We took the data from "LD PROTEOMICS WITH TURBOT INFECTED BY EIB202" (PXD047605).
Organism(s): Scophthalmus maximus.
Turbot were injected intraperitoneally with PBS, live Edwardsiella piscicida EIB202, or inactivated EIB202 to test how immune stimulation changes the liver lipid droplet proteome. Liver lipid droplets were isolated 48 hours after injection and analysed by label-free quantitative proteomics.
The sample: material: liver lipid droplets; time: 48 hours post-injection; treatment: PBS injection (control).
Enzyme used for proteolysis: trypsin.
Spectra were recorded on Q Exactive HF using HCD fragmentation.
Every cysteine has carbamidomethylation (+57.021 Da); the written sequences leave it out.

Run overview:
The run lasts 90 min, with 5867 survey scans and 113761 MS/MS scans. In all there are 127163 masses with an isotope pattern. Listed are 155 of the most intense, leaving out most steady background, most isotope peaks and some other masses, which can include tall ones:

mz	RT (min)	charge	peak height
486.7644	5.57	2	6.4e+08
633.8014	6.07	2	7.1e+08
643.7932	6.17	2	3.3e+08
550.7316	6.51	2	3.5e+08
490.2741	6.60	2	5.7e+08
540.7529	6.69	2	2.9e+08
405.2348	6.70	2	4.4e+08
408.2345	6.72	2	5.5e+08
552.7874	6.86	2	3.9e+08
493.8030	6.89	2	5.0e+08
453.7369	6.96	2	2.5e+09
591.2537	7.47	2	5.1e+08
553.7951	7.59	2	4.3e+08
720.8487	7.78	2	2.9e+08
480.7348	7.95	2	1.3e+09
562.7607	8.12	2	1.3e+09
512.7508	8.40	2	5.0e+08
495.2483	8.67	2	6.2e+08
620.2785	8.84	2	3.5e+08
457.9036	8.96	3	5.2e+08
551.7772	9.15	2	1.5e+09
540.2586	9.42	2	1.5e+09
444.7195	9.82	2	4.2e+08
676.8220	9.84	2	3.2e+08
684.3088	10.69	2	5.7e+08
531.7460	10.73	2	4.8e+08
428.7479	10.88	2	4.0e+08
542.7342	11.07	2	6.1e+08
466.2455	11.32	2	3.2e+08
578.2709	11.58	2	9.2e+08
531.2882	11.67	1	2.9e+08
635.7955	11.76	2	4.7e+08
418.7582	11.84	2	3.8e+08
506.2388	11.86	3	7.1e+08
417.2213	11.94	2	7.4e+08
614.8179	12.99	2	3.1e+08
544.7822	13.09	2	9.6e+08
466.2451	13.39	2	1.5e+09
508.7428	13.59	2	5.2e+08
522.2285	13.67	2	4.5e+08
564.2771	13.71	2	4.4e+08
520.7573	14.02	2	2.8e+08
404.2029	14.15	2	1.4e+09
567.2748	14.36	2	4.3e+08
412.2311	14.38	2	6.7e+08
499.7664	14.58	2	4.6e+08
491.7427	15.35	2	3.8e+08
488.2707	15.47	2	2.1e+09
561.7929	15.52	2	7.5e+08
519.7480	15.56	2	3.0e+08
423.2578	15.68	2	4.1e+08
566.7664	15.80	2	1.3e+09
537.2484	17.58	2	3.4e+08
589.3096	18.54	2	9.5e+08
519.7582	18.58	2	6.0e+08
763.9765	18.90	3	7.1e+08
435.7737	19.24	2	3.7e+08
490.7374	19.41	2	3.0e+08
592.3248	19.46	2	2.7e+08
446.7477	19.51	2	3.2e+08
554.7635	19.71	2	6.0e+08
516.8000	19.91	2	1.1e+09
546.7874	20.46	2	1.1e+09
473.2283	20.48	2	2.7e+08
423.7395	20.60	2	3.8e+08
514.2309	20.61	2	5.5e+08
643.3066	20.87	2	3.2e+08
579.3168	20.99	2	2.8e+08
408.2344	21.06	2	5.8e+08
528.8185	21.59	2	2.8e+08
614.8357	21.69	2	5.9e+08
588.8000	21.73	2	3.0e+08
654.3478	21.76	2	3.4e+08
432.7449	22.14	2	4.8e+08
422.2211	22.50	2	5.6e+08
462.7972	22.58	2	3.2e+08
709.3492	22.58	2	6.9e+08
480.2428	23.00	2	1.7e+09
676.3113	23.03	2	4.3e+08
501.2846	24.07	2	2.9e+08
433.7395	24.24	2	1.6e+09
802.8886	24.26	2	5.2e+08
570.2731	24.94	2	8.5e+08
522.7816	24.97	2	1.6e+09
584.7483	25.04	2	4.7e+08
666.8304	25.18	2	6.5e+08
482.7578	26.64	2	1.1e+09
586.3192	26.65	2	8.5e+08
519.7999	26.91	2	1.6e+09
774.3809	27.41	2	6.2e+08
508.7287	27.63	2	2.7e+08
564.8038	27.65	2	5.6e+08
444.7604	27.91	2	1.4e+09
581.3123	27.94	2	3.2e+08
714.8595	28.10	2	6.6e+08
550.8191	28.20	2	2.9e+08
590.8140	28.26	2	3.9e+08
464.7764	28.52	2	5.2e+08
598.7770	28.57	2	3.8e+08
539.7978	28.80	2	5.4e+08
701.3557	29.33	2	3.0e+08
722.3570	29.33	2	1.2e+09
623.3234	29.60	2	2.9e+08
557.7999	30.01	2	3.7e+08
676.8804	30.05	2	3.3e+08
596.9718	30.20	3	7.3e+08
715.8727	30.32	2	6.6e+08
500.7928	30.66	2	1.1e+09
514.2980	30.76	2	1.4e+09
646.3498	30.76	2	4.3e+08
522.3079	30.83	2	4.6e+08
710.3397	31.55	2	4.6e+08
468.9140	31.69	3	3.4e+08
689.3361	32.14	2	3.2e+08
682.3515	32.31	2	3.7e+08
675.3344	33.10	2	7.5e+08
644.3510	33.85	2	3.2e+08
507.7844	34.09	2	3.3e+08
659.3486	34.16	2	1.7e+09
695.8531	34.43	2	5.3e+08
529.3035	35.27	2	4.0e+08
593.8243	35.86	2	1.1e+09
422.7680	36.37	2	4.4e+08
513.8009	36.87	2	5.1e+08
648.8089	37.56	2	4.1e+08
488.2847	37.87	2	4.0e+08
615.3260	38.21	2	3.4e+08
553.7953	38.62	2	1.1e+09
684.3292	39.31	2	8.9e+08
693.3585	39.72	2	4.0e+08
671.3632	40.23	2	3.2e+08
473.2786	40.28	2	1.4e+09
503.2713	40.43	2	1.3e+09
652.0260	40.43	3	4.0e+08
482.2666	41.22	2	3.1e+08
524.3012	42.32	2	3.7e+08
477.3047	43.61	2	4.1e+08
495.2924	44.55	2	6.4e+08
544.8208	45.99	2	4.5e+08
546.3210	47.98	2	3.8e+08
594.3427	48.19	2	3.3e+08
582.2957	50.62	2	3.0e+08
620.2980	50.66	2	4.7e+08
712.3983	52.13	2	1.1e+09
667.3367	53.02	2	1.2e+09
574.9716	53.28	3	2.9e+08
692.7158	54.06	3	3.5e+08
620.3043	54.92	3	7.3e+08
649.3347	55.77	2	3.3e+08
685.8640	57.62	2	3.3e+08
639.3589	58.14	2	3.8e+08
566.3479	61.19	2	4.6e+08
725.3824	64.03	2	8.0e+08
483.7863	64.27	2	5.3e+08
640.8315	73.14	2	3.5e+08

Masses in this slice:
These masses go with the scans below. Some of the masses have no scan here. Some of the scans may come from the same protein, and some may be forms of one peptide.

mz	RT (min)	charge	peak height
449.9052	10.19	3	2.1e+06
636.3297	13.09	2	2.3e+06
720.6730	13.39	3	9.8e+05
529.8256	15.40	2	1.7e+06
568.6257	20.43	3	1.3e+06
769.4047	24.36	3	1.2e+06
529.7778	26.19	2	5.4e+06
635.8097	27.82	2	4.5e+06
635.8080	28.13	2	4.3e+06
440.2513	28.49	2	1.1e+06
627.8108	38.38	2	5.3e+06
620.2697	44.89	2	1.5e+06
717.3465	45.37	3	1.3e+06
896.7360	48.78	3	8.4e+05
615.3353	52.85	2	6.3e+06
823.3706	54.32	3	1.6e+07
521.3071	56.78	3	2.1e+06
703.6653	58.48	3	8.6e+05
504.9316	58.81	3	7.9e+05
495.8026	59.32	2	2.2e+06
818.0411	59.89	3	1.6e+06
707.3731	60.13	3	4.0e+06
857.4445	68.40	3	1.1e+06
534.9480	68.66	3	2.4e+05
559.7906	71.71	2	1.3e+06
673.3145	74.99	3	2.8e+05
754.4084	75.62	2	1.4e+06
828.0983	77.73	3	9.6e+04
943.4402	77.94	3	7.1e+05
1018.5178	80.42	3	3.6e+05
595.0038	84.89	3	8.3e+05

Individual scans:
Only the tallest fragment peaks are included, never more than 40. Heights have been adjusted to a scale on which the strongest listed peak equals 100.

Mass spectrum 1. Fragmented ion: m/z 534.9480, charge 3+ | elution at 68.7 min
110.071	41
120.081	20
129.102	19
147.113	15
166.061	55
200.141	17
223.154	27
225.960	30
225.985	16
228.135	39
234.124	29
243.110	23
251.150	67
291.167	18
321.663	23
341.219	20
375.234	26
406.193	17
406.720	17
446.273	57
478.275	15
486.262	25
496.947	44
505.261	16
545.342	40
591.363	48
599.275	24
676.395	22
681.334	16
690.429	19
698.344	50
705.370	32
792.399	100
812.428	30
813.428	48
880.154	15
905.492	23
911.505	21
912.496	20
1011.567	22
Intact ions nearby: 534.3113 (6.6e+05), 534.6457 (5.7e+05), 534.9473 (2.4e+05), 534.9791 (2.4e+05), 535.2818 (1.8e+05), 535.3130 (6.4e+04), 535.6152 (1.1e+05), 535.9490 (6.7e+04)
Marked peaks: 375.234: y3, 446.273: y4, 545.342: y5, 705.370: y6, 792.399: y7, 905.492: y8, 243.110: b2, 599.275: b5, 698.344: b6, 341.219: internal QVL
Shortlist:
1. NQLDQVLSCVASLR (confidence 0.99)
Source protein: Regulator of microtubule dynamics protein 3 (rmdn3, A0A8D3B6I7)

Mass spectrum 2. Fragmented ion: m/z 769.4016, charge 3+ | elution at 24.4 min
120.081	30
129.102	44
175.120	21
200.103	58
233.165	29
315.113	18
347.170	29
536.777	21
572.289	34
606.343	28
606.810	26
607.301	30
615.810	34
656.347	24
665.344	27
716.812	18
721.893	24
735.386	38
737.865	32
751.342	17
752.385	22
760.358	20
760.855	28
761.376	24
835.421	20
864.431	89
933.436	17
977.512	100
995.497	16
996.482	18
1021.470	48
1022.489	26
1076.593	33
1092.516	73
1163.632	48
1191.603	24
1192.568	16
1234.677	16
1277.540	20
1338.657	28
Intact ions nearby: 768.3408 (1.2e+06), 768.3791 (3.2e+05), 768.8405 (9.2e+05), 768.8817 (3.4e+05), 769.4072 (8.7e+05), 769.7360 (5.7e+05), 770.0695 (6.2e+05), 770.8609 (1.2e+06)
Marked peaks: 606.343: y6, 735.386: y7, 864.431: y8, 977.512: y9, 1076.593: y10, 1163.632: y11, 1234.677: y12, 129.102: b2^2, 536.777: b9^2, 572.289: b10^2, 615.810: b11^2, 665.344: b12^2, 721.893: b13^2, 606.810: b11-18^2, 607.301: b11-17^2, 656.347: b12-18^2, 200.103: internal QA, 120.081: immonium F
Shortlist:
1. KKPFAEENQASVIEESTLSAK (confidence 0.90)
Source protein: Iron-sulfur cluster assembly 1 homolog, mitochondrial (F2P81_014264, A0A6A4SQ20)

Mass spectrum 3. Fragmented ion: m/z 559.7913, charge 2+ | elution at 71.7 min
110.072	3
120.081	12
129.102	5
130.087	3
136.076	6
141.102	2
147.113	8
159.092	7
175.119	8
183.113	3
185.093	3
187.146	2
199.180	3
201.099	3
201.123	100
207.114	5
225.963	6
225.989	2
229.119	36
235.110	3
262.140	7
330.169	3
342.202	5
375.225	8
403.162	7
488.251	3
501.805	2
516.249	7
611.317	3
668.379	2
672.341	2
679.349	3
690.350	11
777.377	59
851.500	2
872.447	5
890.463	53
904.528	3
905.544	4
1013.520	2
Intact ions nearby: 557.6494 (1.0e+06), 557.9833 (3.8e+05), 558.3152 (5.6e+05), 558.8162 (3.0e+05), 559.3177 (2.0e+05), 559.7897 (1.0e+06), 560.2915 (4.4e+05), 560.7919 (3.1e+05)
Marked peaks: 147.113: y1, 262.140: y2, 375.225: y3, 690.350: y5, 777.377: y6, 890.463: y7, 229.119: b2, 342.202: b3, 129.102: y1-18, 130.087: y1-17, 672.341: y5-18, 872.447: y7-18, 201.123: a2, 330.169: internal LSE, 403.162: internal SEW, 516.249: internal LSEW, 159.092: immonium W
Shortlist:
1. DLLSEWLDK (confidence 0.95)
Source protein: Cysteine--tRNA ligase, cytoplasmic (A0A8D3CQP9)

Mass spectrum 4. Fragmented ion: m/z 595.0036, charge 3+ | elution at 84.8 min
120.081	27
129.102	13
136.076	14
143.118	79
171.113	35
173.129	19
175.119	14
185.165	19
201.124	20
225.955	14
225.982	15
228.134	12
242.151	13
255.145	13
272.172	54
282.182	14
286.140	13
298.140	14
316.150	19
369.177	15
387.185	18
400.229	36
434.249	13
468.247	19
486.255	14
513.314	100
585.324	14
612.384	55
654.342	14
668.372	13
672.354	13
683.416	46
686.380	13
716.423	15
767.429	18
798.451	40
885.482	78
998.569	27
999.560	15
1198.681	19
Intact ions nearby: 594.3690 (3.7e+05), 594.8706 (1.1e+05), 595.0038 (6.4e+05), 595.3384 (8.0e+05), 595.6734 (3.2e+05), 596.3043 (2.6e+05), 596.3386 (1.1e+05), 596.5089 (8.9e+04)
Marked peaks: 175.119: y1, 272.172: y2, 400.229: y3, 513.314: y4, 612.384: y5, 683.416: y6, 798.451: y7, 885.482: y8, 998.569: y9, 1198.681: y11, 171.113: b2, 286.140: b3, 387.185: b4, 486.255: b5, 585.324: b6, 672.354: b7, 255.145: y2-17, 369.177: b4-18, 468.247: b5-18, 654.342: b7-18, 767.429: b8-18, 143.118: a2, 173.129: internal TV-28, 201.124: internal TV, 242.151: internal LQ, 298.140: internal DTV-18, 316.150: internal DTV
Shortlist:
1. GLDTVVSLLSDAVLQPR (confidence 0.99)
Source protein: Mitochondrial-processing peptidase subunit alpha (F2P81_014272, A0A2U9BV56)

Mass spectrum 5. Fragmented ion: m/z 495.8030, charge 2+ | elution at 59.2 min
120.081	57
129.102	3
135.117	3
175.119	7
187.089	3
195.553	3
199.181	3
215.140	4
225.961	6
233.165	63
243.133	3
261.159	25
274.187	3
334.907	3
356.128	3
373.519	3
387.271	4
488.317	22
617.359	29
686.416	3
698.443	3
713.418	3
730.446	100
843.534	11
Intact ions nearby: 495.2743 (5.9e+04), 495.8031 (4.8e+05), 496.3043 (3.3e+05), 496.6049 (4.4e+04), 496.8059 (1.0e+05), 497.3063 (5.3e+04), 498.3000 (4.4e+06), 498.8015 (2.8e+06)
Marked peaks: 175.119: y1, 274.187: y2, 387.271: y3, 488.317: y4, 617.359: y5, 730.446: y6, 843.534: y7, 261.159: b2, 713.418: y6-17, 233.165: a2, 215.140: internal TL, 243.133: internal LE, 120.081: immonium F
Shortlist:
1. FLLETLVR (confidence 0.99)
Source protein: Rab-GAP TBC domain-containing protein (rabgap1l, A0A8D3DHS4)

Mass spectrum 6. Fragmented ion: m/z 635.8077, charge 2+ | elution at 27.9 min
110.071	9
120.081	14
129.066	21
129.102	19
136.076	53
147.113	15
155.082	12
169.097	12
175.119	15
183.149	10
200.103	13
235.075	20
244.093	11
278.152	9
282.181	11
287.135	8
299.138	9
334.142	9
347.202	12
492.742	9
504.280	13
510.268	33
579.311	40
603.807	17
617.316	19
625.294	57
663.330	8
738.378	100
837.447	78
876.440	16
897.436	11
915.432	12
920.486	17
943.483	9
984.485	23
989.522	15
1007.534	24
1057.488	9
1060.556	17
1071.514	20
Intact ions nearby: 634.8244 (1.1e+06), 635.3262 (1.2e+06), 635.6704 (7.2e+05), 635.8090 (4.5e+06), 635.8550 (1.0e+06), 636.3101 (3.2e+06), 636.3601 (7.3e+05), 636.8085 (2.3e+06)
Marked peaks: 175.119: y1, 347.202: y3, 510.268: y4, 625.294: y5, 738.378: y6, 837.447: y7, 984.485: y8, 492.742: y8^2, 1071.514: y9, 129.066: b2, 200.103: b3, 287.135: b4, 920.486: y8-64, 603.807: precursor-64^2, 235.075: internal SM(+15.99), 334.142: internal SM(+15.99)V, 136.076: immonium Y
Shortlist:
1. GAASM(+15.99)VLDYATR (confidence 0.99)
Source protein: Bifunctional UDP-N-acetylglucosamine 2-epimerase/N-acetylmannosamine kinase (SMAX5B_007359, A0A2U9BP59)

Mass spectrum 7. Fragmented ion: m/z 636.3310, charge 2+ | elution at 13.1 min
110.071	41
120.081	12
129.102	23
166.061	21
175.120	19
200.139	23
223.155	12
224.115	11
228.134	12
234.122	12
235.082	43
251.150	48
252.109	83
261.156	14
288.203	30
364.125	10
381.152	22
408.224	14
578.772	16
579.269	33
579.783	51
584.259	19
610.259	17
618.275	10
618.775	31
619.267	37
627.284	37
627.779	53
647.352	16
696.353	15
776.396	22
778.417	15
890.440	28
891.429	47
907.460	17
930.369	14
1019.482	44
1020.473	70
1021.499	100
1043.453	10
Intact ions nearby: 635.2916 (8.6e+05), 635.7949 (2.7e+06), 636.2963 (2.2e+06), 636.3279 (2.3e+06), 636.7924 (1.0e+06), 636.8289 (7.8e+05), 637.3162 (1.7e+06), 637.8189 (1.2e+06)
Marked peaks: 175.120: y1, 778.417: y6, 907.460: y7, 1021.499: y8, 579.783: y9^2, 251.150: b2, 890.440: y7-17, 223.155: a2, 110.071: immonium H, 120.081: immonium F
Shortlist:
1. LHNEFLQTNR (confidence 0.99)
Source protein: Cysteine--tRNA ligase, cytoplasmic (A0A8D3CQP9)
Another precursor seems to contribute: NHENEVMELR (2+), giving 252.109: b2, 288.203: y2, 381.152: b3, 647.352: y5, 776.396: y6, 1019.482: y8

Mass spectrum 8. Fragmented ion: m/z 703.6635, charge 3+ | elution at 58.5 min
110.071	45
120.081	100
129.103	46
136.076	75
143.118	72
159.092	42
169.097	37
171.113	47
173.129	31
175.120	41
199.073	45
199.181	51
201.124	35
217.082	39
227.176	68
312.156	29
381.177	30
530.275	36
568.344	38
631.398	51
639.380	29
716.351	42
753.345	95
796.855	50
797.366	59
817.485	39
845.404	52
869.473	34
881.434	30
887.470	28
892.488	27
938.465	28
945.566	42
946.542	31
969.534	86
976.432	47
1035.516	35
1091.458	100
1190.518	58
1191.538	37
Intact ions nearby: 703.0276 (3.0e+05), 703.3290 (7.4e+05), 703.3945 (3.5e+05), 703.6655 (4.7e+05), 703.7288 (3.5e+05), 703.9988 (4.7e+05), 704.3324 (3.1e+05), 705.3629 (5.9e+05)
Marked peaks: 175.120: y1, 530.275: y4, 716.351: y6, 845.404: y7, 976.432: y8, 1091.458: y9, 1190.518: y10, 753.345: y13^2, 796.855: y14^2, 217.082: b2, 199.073: b2-18, 312.156: b3-18, 169.097: internal PA, 173.129: internal SL-28, 201.124: internal SL, 110.071: immonium H, 120.081: immonium F
Shortlist:
1. ESLSVSPAFVDMEADFHAR isolated at M+1 (confidence 0.99)
Source protein: Iron-sulfur cluster assembly 1 homolog, mitochondrial (F2P81_014264, A0A6A4SQ20)

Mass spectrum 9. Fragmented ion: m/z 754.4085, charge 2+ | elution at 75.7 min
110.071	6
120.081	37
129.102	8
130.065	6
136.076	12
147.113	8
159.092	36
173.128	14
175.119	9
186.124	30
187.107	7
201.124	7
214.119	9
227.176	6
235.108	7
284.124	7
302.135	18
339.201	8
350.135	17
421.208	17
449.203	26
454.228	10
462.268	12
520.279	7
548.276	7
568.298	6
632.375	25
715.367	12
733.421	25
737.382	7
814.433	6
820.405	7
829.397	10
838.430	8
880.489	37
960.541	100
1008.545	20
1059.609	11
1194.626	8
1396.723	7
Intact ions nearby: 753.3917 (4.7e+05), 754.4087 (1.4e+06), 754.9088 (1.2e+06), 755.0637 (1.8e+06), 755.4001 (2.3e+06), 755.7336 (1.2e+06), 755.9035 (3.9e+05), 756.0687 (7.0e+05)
Marked peaks: 147.113: y1, 960.541: y8, 1059.609: y9, 187.107: b2, 302.135: b3, 449.203: b4, 548.276: b5, 129.102: y1-18, 284.124: b3-18, 421.208: a4, 520.279: a5, 350.135: internal SDF, 568.298: internal PEIVE, 715.367: internal PEIVEF, 120.081: immonium F
Shortlist:
1. VSDFVPEIVEFVK (confidence 0.90)
Source protein: Cysteine--tRNA ligase, cytoplasmic (A0A8D3CQP9)

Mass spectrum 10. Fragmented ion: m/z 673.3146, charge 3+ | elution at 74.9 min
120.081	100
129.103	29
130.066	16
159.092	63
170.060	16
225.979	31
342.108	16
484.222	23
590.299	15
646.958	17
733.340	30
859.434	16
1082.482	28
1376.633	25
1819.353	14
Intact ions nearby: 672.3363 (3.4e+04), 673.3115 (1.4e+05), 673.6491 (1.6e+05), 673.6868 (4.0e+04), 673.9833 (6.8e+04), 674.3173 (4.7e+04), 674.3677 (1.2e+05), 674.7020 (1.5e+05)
Marked peaks: none made
Shortlist: unassigned

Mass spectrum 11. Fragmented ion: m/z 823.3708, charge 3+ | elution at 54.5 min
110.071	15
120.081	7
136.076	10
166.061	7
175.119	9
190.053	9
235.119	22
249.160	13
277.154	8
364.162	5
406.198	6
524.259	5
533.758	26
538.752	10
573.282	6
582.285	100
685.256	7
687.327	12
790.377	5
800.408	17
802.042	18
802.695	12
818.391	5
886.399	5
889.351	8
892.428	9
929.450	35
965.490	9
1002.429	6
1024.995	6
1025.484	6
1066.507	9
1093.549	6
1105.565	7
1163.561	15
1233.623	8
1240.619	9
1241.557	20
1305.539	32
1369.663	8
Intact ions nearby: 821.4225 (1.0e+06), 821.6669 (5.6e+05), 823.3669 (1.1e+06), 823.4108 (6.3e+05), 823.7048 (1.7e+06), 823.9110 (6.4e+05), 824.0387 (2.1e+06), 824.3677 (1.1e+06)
Marked peaks: 175.119: y1, 524.259: y3, 687.327: y4, 800.408: y5, 929.450: y6, 1066.507: y7, 533.758: y7^2, 1163.561: y8, 582.285: y8^2, 790.377: y12^2, 892.428: y14^2, 190.053: b1, 685.256: b5, 889.351: b7, 1002.429: b8, 1305.539: b11, 573.282: y8-18^2, 802.042: precursor-64^3, 235.119: internal PH, 364.162: internal PHE, 110.071: immonium H, 120.081: immonium F, 136.076: immonium Y
Shortlist:
1. (+42.01)-M(+15.99)ETHQGFLSTDPHELYYWR (confidence 0.99)
Source protein: Bifunctional UDP-N-acetylglucosamine 2-epimerase/N-acetylmannosamine kinase (SMAX5B_007359, A0A2U9BP59)
Another precursor seems to contribute: IYEFQFQAITEEK (2+), giving 277.154: b2, 406.198: b3, 965.490: y8, 1093.549: y9, 1240.619: y10, 1369.663: y11

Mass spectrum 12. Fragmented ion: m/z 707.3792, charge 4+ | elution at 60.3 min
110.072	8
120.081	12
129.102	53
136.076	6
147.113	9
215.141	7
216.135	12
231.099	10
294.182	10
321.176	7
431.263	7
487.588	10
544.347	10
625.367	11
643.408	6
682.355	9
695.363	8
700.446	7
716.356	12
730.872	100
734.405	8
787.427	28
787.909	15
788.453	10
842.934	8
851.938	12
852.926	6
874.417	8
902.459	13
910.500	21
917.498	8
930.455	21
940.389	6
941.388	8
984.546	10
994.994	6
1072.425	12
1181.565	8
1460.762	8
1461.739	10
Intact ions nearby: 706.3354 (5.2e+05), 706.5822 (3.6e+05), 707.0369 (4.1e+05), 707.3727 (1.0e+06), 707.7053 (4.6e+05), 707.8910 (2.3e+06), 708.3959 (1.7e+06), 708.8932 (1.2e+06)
Marked peaks: 147.113: y1, 321.176: y3, 734.405: y7, 984.546: y9, 682.355: y12^2, 730.872: y13^2, 487.588: y13^3, 851.938: y15^2, 902.459: y16^2, 216.135: b2, 625.367: b7, 910.500: b10, 129.102: y1-18, 842.934: y15-18^2, 215.141: internal LT, 231.099: internal TE, 110.072: immonium H, 136.076: immonium Y
Shortlist:
1. SKPAVAALGDLTELPSYEHIQTALSSK (confidence 0.90)
Source protein: Mitochondrial-processing peptidase subunit alpha (F2P81_014272, A0A2U9BV56)

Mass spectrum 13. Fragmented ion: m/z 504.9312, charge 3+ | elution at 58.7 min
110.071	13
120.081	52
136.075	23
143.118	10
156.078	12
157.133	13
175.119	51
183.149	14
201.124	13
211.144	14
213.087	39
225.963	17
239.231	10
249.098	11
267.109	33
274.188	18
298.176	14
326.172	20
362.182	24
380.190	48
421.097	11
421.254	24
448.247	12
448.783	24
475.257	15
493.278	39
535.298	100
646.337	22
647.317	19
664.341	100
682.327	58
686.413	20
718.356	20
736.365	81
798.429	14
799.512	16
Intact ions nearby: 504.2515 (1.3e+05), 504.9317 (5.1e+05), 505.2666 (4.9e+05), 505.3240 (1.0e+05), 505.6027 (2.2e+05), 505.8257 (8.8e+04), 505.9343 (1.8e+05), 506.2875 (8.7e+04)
Marked peaks: 175.119: y1, 274.188: y2, 421.254: y3, 535.298: y4, 664.341: y5, 267.109: b2, 380.190: b3, 493.278: b4, 736.365: b6, 646.337: y5-18, 647.317: y5-17, 249.098: b2-18, 362.182: b3-18, 718.356: b6-18, 110.071: immonium H, 120.081: immonium F
Shortlist:
1. EHILQDLENFVR (confidence 0.99)
Source protein: Iron-sulfur cluster assembly 1 homolog, mitochondrial (F2P81_014264, A0A6A4SQ20)

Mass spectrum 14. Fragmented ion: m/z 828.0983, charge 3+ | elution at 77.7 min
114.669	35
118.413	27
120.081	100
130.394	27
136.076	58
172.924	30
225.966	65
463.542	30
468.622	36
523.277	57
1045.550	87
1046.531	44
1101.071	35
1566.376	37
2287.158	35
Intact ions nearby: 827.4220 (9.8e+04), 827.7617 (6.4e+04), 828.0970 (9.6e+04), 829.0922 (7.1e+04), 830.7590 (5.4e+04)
Marked peaks: none made
Shortlist: unassigned

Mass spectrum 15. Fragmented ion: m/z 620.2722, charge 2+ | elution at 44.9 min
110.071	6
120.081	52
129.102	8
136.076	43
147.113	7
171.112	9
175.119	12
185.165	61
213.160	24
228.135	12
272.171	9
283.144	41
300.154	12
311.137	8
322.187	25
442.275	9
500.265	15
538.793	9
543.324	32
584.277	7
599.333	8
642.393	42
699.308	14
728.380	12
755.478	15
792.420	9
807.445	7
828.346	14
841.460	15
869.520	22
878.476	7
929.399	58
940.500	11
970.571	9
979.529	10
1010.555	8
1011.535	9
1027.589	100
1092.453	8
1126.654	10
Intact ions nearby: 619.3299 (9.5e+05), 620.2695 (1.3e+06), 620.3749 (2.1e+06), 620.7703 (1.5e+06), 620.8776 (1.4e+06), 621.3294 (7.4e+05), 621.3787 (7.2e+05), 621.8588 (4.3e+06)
Marked peaks: 175.119: y1, 322.187: y2, 584.277: y4, 699.308: y5, 828.346: y6, 929.399: y7, 1092.453: y8, 311.137: b2, 283.144: a2, 120.081: immonium F, 136.076: immonium Y
Shortlist:
1. FYTEDFDFR (confidence 0.99)
Source protein: Iron-sulfur cluster assembly 1 homolog, mitochondrial (F2P81_014264, A0A6A4SQ20)
Another precursor seems to contribute: IVGTNLVTGLPR (2+), giving 213.160: b2, 272.171: y2, 442.275: y4, 543.324: y5, 642.393: y6, 755.478: y7, 869.520: y8, 1027.589: y10, 1126.654: y11

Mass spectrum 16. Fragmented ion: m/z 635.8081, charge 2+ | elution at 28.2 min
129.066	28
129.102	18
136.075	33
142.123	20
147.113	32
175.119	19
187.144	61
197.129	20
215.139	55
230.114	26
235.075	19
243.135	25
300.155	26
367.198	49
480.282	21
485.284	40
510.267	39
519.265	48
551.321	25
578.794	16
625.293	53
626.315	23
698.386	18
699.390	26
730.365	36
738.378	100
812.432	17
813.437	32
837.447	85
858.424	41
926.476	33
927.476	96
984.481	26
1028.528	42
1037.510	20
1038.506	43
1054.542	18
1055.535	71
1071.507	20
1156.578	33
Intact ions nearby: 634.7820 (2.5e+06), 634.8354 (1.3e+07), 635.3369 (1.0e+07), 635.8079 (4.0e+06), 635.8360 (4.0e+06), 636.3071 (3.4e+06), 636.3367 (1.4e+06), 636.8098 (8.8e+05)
The same precursor as scan 6 and at about the same time. The peaks in common include that scan's b2, y1, y4, y5, y6, y7, y8 and y9.
Marked peaks: 175.119: y1, 510.267: y4, 625.293: y5, 738.378: y6, 837.447: y7, 984.481: y8, 1071.507: y9, 129.066: b2, 230.114: internal AAS, 136.075: immonium Y
Shortlist:
1. GAASM(+15.99)VLDYATR (confidence 0.99)
Source protein: Bifunctional UDP-N-acetylglucosamine 2-epimerase/N-acetylmannosamine kinase (SMAX5B_007359, A0A2U9BP59)

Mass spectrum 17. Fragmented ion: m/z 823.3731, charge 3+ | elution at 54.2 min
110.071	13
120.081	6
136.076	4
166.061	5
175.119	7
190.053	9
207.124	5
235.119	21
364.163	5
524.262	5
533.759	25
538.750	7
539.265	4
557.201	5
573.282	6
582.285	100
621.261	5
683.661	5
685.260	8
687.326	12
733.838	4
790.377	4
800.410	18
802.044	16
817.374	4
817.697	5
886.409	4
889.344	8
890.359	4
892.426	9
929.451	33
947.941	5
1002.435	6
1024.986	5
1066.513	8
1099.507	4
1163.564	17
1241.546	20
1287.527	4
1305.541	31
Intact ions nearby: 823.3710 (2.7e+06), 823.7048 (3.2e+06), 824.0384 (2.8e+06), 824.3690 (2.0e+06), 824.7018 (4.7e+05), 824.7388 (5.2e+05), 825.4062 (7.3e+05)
Same precursor as scan 11 and at about the same time. The peaks in common include that scan's y5, y6, y7, y7^2, y8, y8^2, y12^2 and y14^2.
Marked peaks: 175.119: y1, 524.262: y3, 687.326: y4, 800.410: y5, 929.451: y6, 1066.513: y7, 533.759: y7^2, 1163.564: y8, 582.285: y8^2, 733.838: y11^2, 790.377: y12^2, 892.426: y14^2, 1024.986: y16^2, 683.661: y16^3, 190.053: b1, 557.201: b4, 685.260: b5, 889.344: b7, 1002.435: b8, 1305.541: b11, 573.282: y8-18^2, 947.941: y15-17^2, 621.261: b5-64, 1241.546: b11-64, 1287.527: b11-18, 817.374: precursor-18^3, 817.697: precursor-17^3, 207.124: internal PH-28, 235.119: internal PH, 364.163: internal PHE, 110.071: immonium H, 120.081: immonium F, 136.076: immonium Y
Shortlist:
1. (+42.01)-M(+15.99)ETHQGFLSTDPHELYYWR (confidence 0.99)
Source protein: Bifunctional UDP-N-acetylglucosamine 2-epimerase/N-acetylmannosamine kinase (SMAX5B_007359, A0A2U9BP59)

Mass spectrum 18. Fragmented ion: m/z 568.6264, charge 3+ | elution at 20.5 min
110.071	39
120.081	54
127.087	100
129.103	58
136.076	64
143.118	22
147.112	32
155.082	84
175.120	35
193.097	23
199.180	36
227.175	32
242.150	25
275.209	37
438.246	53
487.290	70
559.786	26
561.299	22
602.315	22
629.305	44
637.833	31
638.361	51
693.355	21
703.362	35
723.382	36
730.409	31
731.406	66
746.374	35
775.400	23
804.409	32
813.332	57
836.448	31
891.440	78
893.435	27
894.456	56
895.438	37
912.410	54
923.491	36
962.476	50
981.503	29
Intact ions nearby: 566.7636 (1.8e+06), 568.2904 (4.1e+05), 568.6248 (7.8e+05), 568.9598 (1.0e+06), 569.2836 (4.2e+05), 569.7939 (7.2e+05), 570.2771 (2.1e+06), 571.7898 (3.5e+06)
Marked peaks: 147.112: y1, 275.209: y2, 487.290: y4, 602.315: y5, 703.362: y6, 804.409: y7, 891.440: y8, 962.476: y9, 637.833: y12^2, 775.400: y14^2, 155.082: b2, 629.305: b6, 129.103: y1-18, 693.355: y13-17^2, 127.087: a2, 242.150: internal QL, 120.081: immonium F
Shortlist:
1. GPFQAQLASTTDPDKK (confidence 0.99)
Source protein: Cysteine--tRNA ligase, cytoplasmic (A0A8D3CQP9)

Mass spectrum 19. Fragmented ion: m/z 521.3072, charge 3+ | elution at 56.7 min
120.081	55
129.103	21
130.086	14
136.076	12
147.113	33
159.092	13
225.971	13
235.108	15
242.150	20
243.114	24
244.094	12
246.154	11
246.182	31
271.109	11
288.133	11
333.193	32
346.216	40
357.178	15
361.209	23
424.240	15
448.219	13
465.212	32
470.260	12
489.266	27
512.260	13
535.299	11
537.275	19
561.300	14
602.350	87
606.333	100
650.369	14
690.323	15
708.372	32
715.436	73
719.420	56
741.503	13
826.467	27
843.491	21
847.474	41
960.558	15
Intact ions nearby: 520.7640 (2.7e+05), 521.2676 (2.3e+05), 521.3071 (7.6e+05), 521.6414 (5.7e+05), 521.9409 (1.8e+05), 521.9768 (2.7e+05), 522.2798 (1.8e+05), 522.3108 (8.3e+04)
Marked peaks: 147.113: y1, 246.182: y2, 361.209: y3, 489.266: y4, 602.350: y5, 715.436: y6, 843.491: y7, 535.299: b6, 606.333: b7, 719.420: b8, 847.474: b9, 424.240: b9^2, 960.558: b10, 129.103: y1-18, 130.086: y1-17, 826.467: y7-17, 242.150: internal LQ, 244.094: internal QD, 357.178: internal IQD, 470.260: internal IIQD
Shortlist:
1. GGLHGIALQIIQDVK (confidence 0.99)
Source protein: Regulator of microtubule dynamics protein 3 (rmdn3, A0A8D3B6I7)

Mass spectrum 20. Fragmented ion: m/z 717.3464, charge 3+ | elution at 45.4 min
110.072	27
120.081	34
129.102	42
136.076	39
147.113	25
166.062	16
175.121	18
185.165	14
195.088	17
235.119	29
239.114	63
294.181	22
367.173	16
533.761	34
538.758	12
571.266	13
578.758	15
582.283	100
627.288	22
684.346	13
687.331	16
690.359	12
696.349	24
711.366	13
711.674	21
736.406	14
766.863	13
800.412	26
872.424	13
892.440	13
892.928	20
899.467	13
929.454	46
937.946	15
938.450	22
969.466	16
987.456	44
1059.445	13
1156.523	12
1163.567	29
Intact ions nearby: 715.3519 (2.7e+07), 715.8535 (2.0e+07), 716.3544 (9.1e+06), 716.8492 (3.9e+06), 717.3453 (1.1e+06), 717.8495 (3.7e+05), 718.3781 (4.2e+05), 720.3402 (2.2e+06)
Relative to scan 11, the neutral mass is about 318.07 Da lighter. Shared peaks include that scan's y1, y4, y5, y6, y7^2, y8, y8^2 and y14^2. Shifted by that mass: that scan's b5 to 367.173 (b3 here), b7 to 571.266 (b5 here), b8 to 684.346 (b6 here), b11 to 987.456 (b9 here).
Marked peaks: 175.121: y1, 687.331: y4, 800.412: y5, 929.454: y6, 533.761: y7^2, 1163.567: y8, 582.283: y8^2, 892.440: y14^2, 239.114: b2, 367.173: b3, 571.266: b5, 684.346: b6, 872.424: b8, 987.456: b9, 711.674: precursor-17^3, 235.119: internal PH, 110.072: immonium H, 120.081: immonium F, 136.076: immonium Y
Shortlist:
1. THQGFLSTDPHELYYWR (confidence 0.90)
Source protein: Bifunctional UDP-N-acetylglucosamine 2-epimerase/N-acetylmannosamine kinase (SMAX5B_007359, A0A2U9BP59)

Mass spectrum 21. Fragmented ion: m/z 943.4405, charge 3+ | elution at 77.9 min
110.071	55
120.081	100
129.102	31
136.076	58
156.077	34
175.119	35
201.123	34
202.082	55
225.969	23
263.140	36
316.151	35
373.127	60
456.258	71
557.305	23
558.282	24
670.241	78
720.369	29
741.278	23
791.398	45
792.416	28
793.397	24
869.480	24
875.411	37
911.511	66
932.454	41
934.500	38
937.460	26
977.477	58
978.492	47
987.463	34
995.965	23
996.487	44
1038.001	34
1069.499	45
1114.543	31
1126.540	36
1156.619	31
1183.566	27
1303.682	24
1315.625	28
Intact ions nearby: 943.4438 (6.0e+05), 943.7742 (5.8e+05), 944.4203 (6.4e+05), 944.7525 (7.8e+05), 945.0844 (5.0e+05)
Marked peaks: 175.119: y1, 456.258: y4, 557.305: y5, 720.369: y6, 791.398: y7, 977.477: y8, 1114.543: y9, 875.411: y14^2, 995.965: y16^2, 1069.499: y17^2, 201.123: b2, 316.151: b3, 987.463: y16-17^2, 110.071: immonium H, 120.081: immonium F, 136.076: immonium Y
Shortlist:
1. LSDFNLM(+15.99)QIEDDYLHWAYTPPSR isolated at M+1 (confidence 0.95)
Source protein: Iron-sulfur cluster assembly 1 homolog, mitochondrial (F2P81_014264, A0A6A4SQ20)

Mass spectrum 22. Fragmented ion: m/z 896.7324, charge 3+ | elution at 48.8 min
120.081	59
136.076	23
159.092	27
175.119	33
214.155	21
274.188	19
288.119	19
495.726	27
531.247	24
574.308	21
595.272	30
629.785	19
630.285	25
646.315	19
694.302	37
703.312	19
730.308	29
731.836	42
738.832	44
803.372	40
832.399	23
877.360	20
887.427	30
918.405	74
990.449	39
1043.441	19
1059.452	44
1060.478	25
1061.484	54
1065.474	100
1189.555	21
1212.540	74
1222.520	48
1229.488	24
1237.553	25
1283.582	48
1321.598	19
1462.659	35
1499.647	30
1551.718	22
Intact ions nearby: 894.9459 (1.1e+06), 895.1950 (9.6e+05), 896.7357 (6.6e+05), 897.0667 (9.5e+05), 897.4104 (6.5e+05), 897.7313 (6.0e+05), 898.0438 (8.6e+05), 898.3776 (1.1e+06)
Marked peaks: 175.119: y1, 274.188: y2, 574.308: y4, 803.372: y6, 918.405: y7, 1065.474: y8, 1212.540: y9, 1283.582: y10, 1499.647: y12, 1222.520: y20^2, 877.360: b7, 990.449: b8, 495.726: b8^2, 1061.484: b9, 531.247: b9^2, 1189.555: b10, 595.272: b10^2, 703.312: b12^2, 738.832: b13^2, 730.308: b6-18, 629.785: b11-18^2, 630.285: b11-17^2, 694.302: b12-18^2, 288.119: internal SEA, 120.081: immonium F, 159.092: immonium W
Shortlist:
1. FPHHDNELAQSEAFFDNDNWVR (confidence 0.99)
Source protein: Cysteine--tRNA ligase, cytoplasmic (A0A8D3CQP9)
Another precursor seems to contribute: NTHGPGMSM(+15.99)NWPQFEEWSPEASR (3+), giving 646.315: y6, 832.399: y7, 1229.488: b11, 1237.553: y10, 1462.659: y12

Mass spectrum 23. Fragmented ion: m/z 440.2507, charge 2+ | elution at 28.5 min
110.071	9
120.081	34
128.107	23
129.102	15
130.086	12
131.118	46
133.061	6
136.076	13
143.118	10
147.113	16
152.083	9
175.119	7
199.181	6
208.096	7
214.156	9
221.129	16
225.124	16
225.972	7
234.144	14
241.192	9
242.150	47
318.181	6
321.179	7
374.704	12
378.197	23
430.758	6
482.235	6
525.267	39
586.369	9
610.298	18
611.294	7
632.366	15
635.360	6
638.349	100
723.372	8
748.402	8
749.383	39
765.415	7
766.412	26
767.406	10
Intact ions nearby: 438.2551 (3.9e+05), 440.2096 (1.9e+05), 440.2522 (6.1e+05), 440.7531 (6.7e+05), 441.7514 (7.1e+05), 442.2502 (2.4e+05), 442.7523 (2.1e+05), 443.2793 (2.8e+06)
Marked peaks: 147.113: y1, 234.144: y2, 321.179: y3, 378.197: y4, 525.267: y5, 638.349: y6, 766.412: y7, 242.150: b2, 129.102: y1-18, 130.086: y1-17, 748.402: y7-18, 749.383: y7-17, 374.704: y7-18^2, 225.124: b2-17, 214.156: a2, 318.181: internal LFG, 120.081: immonium F
Shortlist:
1. LQLFGSSK (confidence 0.99)
Source protein: Iron-sulfur cluster assembly 1 homolog, mitochondrial (F2P81_014264, A0A6A4SQ20)

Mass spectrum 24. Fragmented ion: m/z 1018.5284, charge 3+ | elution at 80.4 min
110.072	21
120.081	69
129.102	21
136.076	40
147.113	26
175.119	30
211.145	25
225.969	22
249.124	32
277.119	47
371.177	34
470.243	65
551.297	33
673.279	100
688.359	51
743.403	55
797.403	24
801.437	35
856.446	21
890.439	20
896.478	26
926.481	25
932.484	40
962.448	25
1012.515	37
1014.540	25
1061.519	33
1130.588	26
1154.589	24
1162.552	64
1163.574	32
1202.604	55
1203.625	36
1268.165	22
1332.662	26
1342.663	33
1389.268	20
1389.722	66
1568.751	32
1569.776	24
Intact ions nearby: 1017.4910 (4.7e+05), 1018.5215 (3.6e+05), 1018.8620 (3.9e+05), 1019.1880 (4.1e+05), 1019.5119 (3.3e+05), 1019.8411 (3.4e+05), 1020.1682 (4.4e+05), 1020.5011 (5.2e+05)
Marked peaks: 175.119: y1, 551.297: y5, 688.359: y6, 801.437: y7, 932.484: y8, 1061.519: y9, 1162.552: y10, 743.403: y13^2, 856.446: y15^2, 1268.165: y22^2, 1332.662: y23^2, 926.481: y24^3, 277.119: b2, 1130.588: b9, 1342.663: b11, 1568.751: b13, 249.124: a2, 1012.515: precursor-18^3, 211.145: internal PL, 110.072: immonium H, 120.081: immonium F, 136.076: immonium Y
Shortlist:
1. FELEDLNLRPDPEPLLTEMIHAAAYR (confidence 0.90)
Source protein: Mitochondrial-processing peptidase subunit alpha (F2P81_014272, A0A2U9BV56)

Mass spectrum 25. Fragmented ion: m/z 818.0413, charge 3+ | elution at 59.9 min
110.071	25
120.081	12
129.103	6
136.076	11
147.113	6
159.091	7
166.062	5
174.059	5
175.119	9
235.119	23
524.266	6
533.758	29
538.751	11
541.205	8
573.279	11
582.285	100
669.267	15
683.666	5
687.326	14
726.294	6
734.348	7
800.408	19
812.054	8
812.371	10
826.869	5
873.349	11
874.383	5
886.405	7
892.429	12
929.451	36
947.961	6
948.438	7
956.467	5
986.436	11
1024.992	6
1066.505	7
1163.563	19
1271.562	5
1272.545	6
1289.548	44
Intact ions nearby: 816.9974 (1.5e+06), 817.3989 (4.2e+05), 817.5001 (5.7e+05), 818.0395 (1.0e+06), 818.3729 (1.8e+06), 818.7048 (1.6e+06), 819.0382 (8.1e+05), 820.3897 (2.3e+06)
Against scan 11, the neutral mass is about 15.99 Da lighter. Shared peaks include scan 11's y4, y5, y6, y7, y7^2, y8, y8^2 and y14^2. Moved by the same mass: scan 11's b1 to 174.059, b5 to 669.267, b7 to 873.349, b8 to 986.436, b11 to 1289.548.
Marked peaks: 175.119: y1, 524.266: y3, 687.326: y4, 800.408: y5, 929.451: y6, 1066.505: y7, 533.758: y7^2, 1163.563: y8, 582.285: y8^2, 892.429: y14^2, 956.467: y15^2, 1024.992: y16^2, 174.059: b1, 541.205: b4, 669.267: b5, 726.294: b6, 873.349: b7, 986.436: b8, 1289.548: b11, 826.869: b14^2, 573.279: y8-18^2, 874.383: b15-18^2, 812.371: precursor-17^3, 235.119: internal PH, 110.071: immonium H, 120.081: immonium F, 136.076: immonium Y, 159.091: immonium W
Shortlist:
1. (+42.01)-METHQGFLSTDPHELYYWR (confidence 0.99)
Source protein: Bifunctional UDP-N-acetylglucosamine 2-epimerase/N-acetylmannosamine kinase (SMAX5B_007359, A0A2U9BP59)

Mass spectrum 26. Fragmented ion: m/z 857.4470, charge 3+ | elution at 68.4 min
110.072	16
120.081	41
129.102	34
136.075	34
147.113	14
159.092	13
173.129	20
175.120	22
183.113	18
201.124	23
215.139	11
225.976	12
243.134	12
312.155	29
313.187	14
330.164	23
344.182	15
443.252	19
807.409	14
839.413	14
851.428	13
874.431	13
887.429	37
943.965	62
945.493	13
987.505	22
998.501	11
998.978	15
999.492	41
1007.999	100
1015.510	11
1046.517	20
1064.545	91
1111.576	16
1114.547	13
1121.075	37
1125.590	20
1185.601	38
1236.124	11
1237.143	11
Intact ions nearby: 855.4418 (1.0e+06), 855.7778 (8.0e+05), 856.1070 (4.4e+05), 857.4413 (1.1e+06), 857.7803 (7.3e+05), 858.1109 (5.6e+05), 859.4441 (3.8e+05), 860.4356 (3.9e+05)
Marked peaks: 175.120: y1, 807.409: y14^2, 887.429: y15^2, 943.965: y16^2, 1007.999: y17^2, 1064.545: y18^2, 1121.075: y19^2, 1185.601: y20^2, 1236.124: y21^2, 201.124: b2, 330.164: b3, 443.252: b4, 999.492: b17^2, 998.978: y17-18^2, 183.113: b2-18, 312.155: b3-18, 1111.576: b19-18^2, 173.129: a2, 851.428: precursor-18^3, 215.139: internal TL, 243.134: internal EL, 344.182: internal TEL
Shortlist:
1. VTELLQLCDEVRDDTLPELGVR (confidence 0.90)
Source protein: Cysteine--tRNA ligase, cytoplasmic (A0A8D3CQP9)

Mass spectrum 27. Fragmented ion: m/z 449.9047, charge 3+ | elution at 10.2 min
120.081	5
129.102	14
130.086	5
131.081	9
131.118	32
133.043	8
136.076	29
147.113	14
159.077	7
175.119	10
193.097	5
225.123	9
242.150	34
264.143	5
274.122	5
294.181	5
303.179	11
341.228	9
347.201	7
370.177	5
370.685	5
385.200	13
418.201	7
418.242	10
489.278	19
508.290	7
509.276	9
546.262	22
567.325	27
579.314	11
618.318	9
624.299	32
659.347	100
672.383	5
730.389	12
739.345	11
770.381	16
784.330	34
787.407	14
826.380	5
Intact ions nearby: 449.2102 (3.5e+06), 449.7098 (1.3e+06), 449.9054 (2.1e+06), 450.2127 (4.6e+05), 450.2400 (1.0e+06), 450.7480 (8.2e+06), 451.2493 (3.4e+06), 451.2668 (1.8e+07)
Marked peaks: none made
Shortlist: unknown

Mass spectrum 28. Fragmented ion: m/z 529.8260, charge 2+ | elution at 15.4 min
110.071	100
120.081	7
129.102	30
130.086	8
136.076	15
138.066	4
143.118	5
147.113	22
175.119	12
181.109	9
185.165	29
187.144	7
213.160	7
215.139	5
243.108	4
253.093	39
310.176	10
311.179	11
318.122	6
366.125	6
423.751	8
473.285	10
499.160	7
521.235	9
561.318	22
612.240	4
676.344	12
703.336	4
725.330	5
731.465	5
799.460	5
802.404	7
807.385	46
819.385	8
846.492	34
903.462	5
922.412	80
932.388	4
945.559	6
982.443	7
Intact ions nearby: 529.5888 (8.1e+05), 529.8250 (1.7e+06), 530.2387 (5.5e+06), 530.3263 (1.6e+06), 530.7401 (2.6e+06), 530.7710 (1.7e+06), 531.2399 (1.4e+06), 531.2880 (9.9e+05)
Marked peaks: 147.113: y1, 731.465: y6, 846.492: y7, 423.751: y7^2, 945.559: y8, 473.285: y8^2, 213.160: b2, 799.460: b7, 129.102: y1-18, 130.086: y1-17, 310.176: b3-18, 185.165: a2
Shortlist:
1. LVDKETLLK (confidence 0.99)
Source protein: Cysteine--tRNA ligase, cytoplasmic (A0A8D3CQP9)
Another precursor seems to contribute: HDMDLICR (2+), giving 175.119: y1, 253.093: b2, 499.160: b4, 561.318: y4, 612.240: b5, 676.344: y5, 725.330: b6, 807.385: y6, 922.412: y7

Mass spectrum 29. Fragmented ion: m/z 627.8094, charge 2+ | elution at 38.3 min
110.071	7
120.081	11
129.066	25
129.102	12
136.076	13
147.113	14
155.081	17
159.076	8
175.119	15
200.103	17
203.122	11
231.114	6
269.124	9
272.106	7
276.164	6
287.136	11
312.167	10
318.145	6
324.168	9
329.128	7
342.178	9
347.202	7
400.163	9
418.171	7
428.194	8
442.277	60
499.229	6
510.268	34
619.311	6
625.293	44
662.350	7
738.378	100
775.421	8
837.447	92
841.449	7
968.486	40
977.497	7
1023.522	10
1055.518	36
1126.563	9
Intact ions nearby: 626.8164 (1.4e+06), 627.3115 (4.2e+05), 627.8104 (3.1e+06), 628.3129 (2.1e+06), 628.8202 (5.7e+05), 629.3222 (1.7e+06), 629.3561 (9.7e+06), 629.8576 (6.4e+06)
Relative to scan 6, the neutral mass is about 16.00 Da lighter. Recurring here: that scan's b3, b4, y1, y3, y4, y5, y6 and y7. Shifted by that mass: scan 6's y8 to 968.486, y9 to 1055.518.
Marked peaks: 175.119: y1, 276.164: y2, 347.202: y3, 510.268: y4, 625.293: y5, 738.378: y6, 837.447: y7, 968.486: y8, 1055.518: y9, 1126.563: y10, 129.066: b2, 200.103: b3, 287.136: b4, 418.171: b5, 269.124: b4-18, 400.163: b5-18, 499.229: b6-18, 159.076: internal AS, 203.122: internal MV-28, 231.114: internal MV, 318.145: internal SMV, 136.076: immonium Y
Shortlist:
1. GAASMVLDYATR (confidence 0.99)
Source protein: Bifunctional UDP-N-acetylglucosamine 2-epimerase/N-acetylmannosamine kinase (SMAX5B_007359, A0A2U9BP59)

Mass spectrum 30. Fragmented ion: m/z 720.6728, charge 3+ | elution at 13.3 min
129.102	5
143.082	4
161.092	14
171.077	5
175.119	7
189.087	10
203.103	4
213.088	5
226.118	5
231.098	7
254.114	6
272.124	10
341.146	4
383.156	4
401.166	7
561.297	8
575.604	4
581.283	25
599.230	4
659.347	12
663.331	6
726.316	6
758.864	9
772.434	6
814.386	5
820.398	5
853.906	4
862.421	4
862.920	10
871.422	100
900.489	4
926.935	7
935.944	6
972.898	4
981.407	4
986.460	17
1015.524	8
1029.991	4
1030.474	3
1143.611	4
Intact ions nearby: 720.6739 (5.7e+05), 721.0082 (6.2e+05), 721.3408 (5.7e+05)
Marked peaks: 175.119: y1, 659.347: y5, 772.434: y6, 900.489: y7, 1015.524: y8, 1143.611: y9, 758.864: y12^2, 871.422: y14^2, 935.944: y15^2, 986.460: y16^2, 1029.991: y17^2, 189.087: b2, 814.386: y13-17^2, 862.421: y14-18^2, 862.920: y14-17^2, 926.935: y15-18^2, 171.077: b2-18, 272.124: b3-18, 401.166: b4-18, 161.092: a2, 203.103: internal TE-28, 213.088: internal TE-18, 226.118: internal PQ, 231.098: internal TE, 341.146: internal PQD, 599.230: internal PQDEE
Shortlist:
1. TSTEPQDEEKDQLNEQLR (confidence 0.99)
Source protein: Rab-GAP TBC domain-containing protein (rabgap1l, A0A8D3DHS4)

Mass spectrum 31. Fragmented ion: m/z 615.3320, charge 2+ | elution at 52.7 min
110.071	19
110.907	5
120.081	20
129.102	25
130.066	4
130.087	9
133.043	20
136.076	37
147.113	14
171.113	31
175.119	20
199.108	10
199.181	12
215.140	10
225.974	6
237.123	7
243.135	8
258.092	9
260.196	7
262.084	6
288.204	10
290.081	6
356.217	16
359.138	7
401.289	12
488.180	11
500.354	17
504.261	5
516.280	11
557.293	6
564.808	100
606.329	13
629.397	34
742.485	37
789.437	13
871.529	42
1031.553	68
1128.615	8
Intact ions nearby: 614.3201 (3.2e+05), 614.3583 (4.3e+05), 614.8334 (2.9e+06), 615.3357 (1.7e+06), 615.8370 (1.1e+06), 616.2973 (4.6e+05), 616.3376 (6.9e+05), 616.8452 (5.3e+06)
Marked peaks: 175.119: y1, 288.204: y2, 401.289: y3, 500.354: y4, 629.397: y5, 742.485: y6, 871.529: y7, 1031.553: y8, 516.280: y8^2, 1128.615: y9, 564.808: y9^2, 199.108: b2, 359.138: b3, 488.180: b4, 171.113: a2, 606.329: precursor-18^2, 215.140: internal EL-28, 243.135: internal EL, 258.092: internal PC, 262.084: internal CE-28, 290.081: internal CE, 133.043: immonium C(cam)
Shortlist:
1. TPCELEVLLR (confidence 0.99)
Source protein: Putative TRIO and F-actin-binding protein (SMAX5B_006380, A0A2U9CPT8)

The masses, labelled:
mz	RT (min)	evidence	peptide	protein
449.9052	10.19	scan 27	unknown	-
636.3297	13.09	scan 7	LHNEFLQTNR	Cysteine--tRNA ligase, cytoplasmic (A0A8D3CQP9)
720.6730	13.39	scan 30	TSTEPQDEEKDQLNEQLR	rabgap1l
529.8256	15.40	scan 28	LVDKETLLK	Cysteine--tRNA ligase, cytoplasmic (A0A8D3CQP9)
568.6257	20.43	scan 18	GPFQAQLASTTDPDKK	Cysteine--tRNA ligase, cytoplasmic (A0A8D3CQP9)
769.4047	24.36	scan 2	KKPFAEENQASVIEESTLSAK	Iron-sulfur cluster assembly 1 homolog, mitochondrial (A0A6A4SQ20)
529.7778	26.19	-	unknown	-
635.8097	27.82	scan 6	GAASM(+15.99)VLDYATR	Bifunctional UDP-N-acetylglucosamine 2-epimerase/N-acetylmannosamine kinase (A0A2U9BP59)
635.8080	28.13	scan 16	GAASM(+15.99)VLDYATR	Bifunctional UDP-N-acetylglucosamine 2-epimerase/N-acetylmannosamine kinase (A0A2U9BP59)
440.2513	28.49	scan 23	LQLFGSSK	Iron-sulfur cluster assembly 1 homolog, mitochondrial (A0A6A4SQ20)
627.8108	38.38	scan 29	GAASMVLDYATR	Bifunctional UDP-N-acetylglucosamine 2-epimerase/N-acetylmannosamine kinase (A0A2U9BP59)
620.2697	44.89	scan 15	FYTEDFDFR	Iron-sulfur cluster assembly 1 homolog, mitochondrial (A0A6A4SQ20)
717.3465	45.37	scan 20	THQGFLSTDPHELYYWR	Bifunctional UDP-N-acetylglucosamine 2-epimerase/N-acetylmannosamine kinase (A0A2U9BP59)
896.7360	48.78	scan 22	FPHHDNELAQSEAFFDNDNWVR	Cysteine--tRNA ligase, cytoplasmic (A0A8D3CQP9)
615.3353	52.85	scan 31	TPCELEVLLR	Putative TRIO and F-actin-binding protein (A0A2U9CPT8)
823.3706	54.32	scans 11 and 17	(+42.01)-M(+15.99)ETHQGFLSTDPHELYYWR	Bifunctional UDP-N-acetylglucosamine 2-epimerase/N-acetylmannosamine kinase (A0A2U9BP59)
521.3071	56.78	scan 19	GGLHGIALQIIQDVK	rmdn3
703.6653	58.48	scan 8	ESLSVSPAFVDMEADFHAR isolated at M+1	Iron-sulfur cluster assembly 1 homolog, mitochondrial (A0A6A4SQ20)
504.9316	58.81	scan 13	EHILQDLENFVR	Iron-sulfur cluster assembly 1 homolog, mitochondrial (A0A6A4SQ20)
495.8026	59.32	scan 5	FLLETLVR	rabgap1l
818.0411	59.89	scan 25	(+42.01)-METHQGFLSTDPHELYYWR	Bifunctional UDP-N-acetylglucosamine 2-epimerase/N-acetylmannosamine kinase (A0A2U9BP59)
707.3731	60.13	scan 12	SKPAVAALGDLTELPSYEHIQTALSSK	Mitochondrial-processing peptidase subunit alpha (A0A2U9BV56)
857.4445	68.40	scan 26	VTELLQLCDEVRDDTLPELGVR	Cysteine--tRNA ligase, cytoplasmic (A0A8D3CQP9)
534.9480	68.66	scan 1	NQLDQVLSCVASLR	rmdn3
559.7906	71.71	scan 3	DLLSEWLDK	Cysteine--tRNA ligase, cytoplasmic (A0A8D3CQP9)
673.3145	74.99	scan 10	unknown	-
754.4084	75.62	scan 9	VSDFVPEIVEFVK	Cysteine--tRNA ligase, cytoplasmic (A0A8D3CQP9)
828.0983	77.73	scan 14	unknown	-
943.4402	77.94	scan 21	LSDFNLM(+15.99)QIEDDYLHWAYTPPSR isolated at M+1	Iron-sulfur cluster assembly 1 homolog, mitochondrial (A0A6A4SQ20)
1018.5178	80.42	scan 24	FELEDLNLRPDPEPLLTEMIHAAAYR	Mitochondrial-processing peptidase subunit alpha (A0A2U9BV56)
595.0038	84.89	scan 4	GLDTVVSLLSDAVLQPR	Mitochondrial-processing peptidase subunit alpha (A0A2U9BV56)

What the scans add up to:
- Scans 1 and 19: 2 peptides of Regulator of microtubule dynamics protein 3 (rmdn3, A0A8D3B6I7). These scans cover residues 95-108 and 116-130 of its 488 residues.
- Scans 2, 8, 13, 15, 21 and 23: 6 peptides of Iron-sulfur cluster assembly 1 homolog, mitochondrial (F2P81_014264, A0A6A4SQ20). These scans cover residues 144-164, 326-344, 446-468, 801-812, 820-827 and 1021-1029 of its 1335 residues.
- Scans 3, 7, 9, 18, 22, 26 and 28: 7 peptides of Cysteine--tRNA ligase, cytoplasmic (A0A8D3CQP9). These scans cover residues 256-271, 307-315, 356-368, 486-507, 722-743, 756-764 and 849-858 of its 861 residues.
- Scans 4, 12 and 24: 3 peptides of Mitochondrial-processing peptidase subunit alpha (F2P81_014272, A0A2U9BV56). These scans cover residues 183-199, 214-239 and 511-537 of its 549 residues.
- Scans 5 and 30: 2 peptides of Rab-GAP TBC domain-containing protein (rabgap1l, A0A8D3DHS4). These scans cover residues 418-425 and 965-982 of its 1057 residues.
- Scans 6, 11, 16, 17, 20, 25 and 29: 3 peptides of Bifunctional UDP-N-acetylglucosamine 2-epimerase/N-acetylmannosamine kinase (SMAX5B_007359, A0A2U9BP59). These scans cover residues 1-19 and 741-752 of its 755 residues.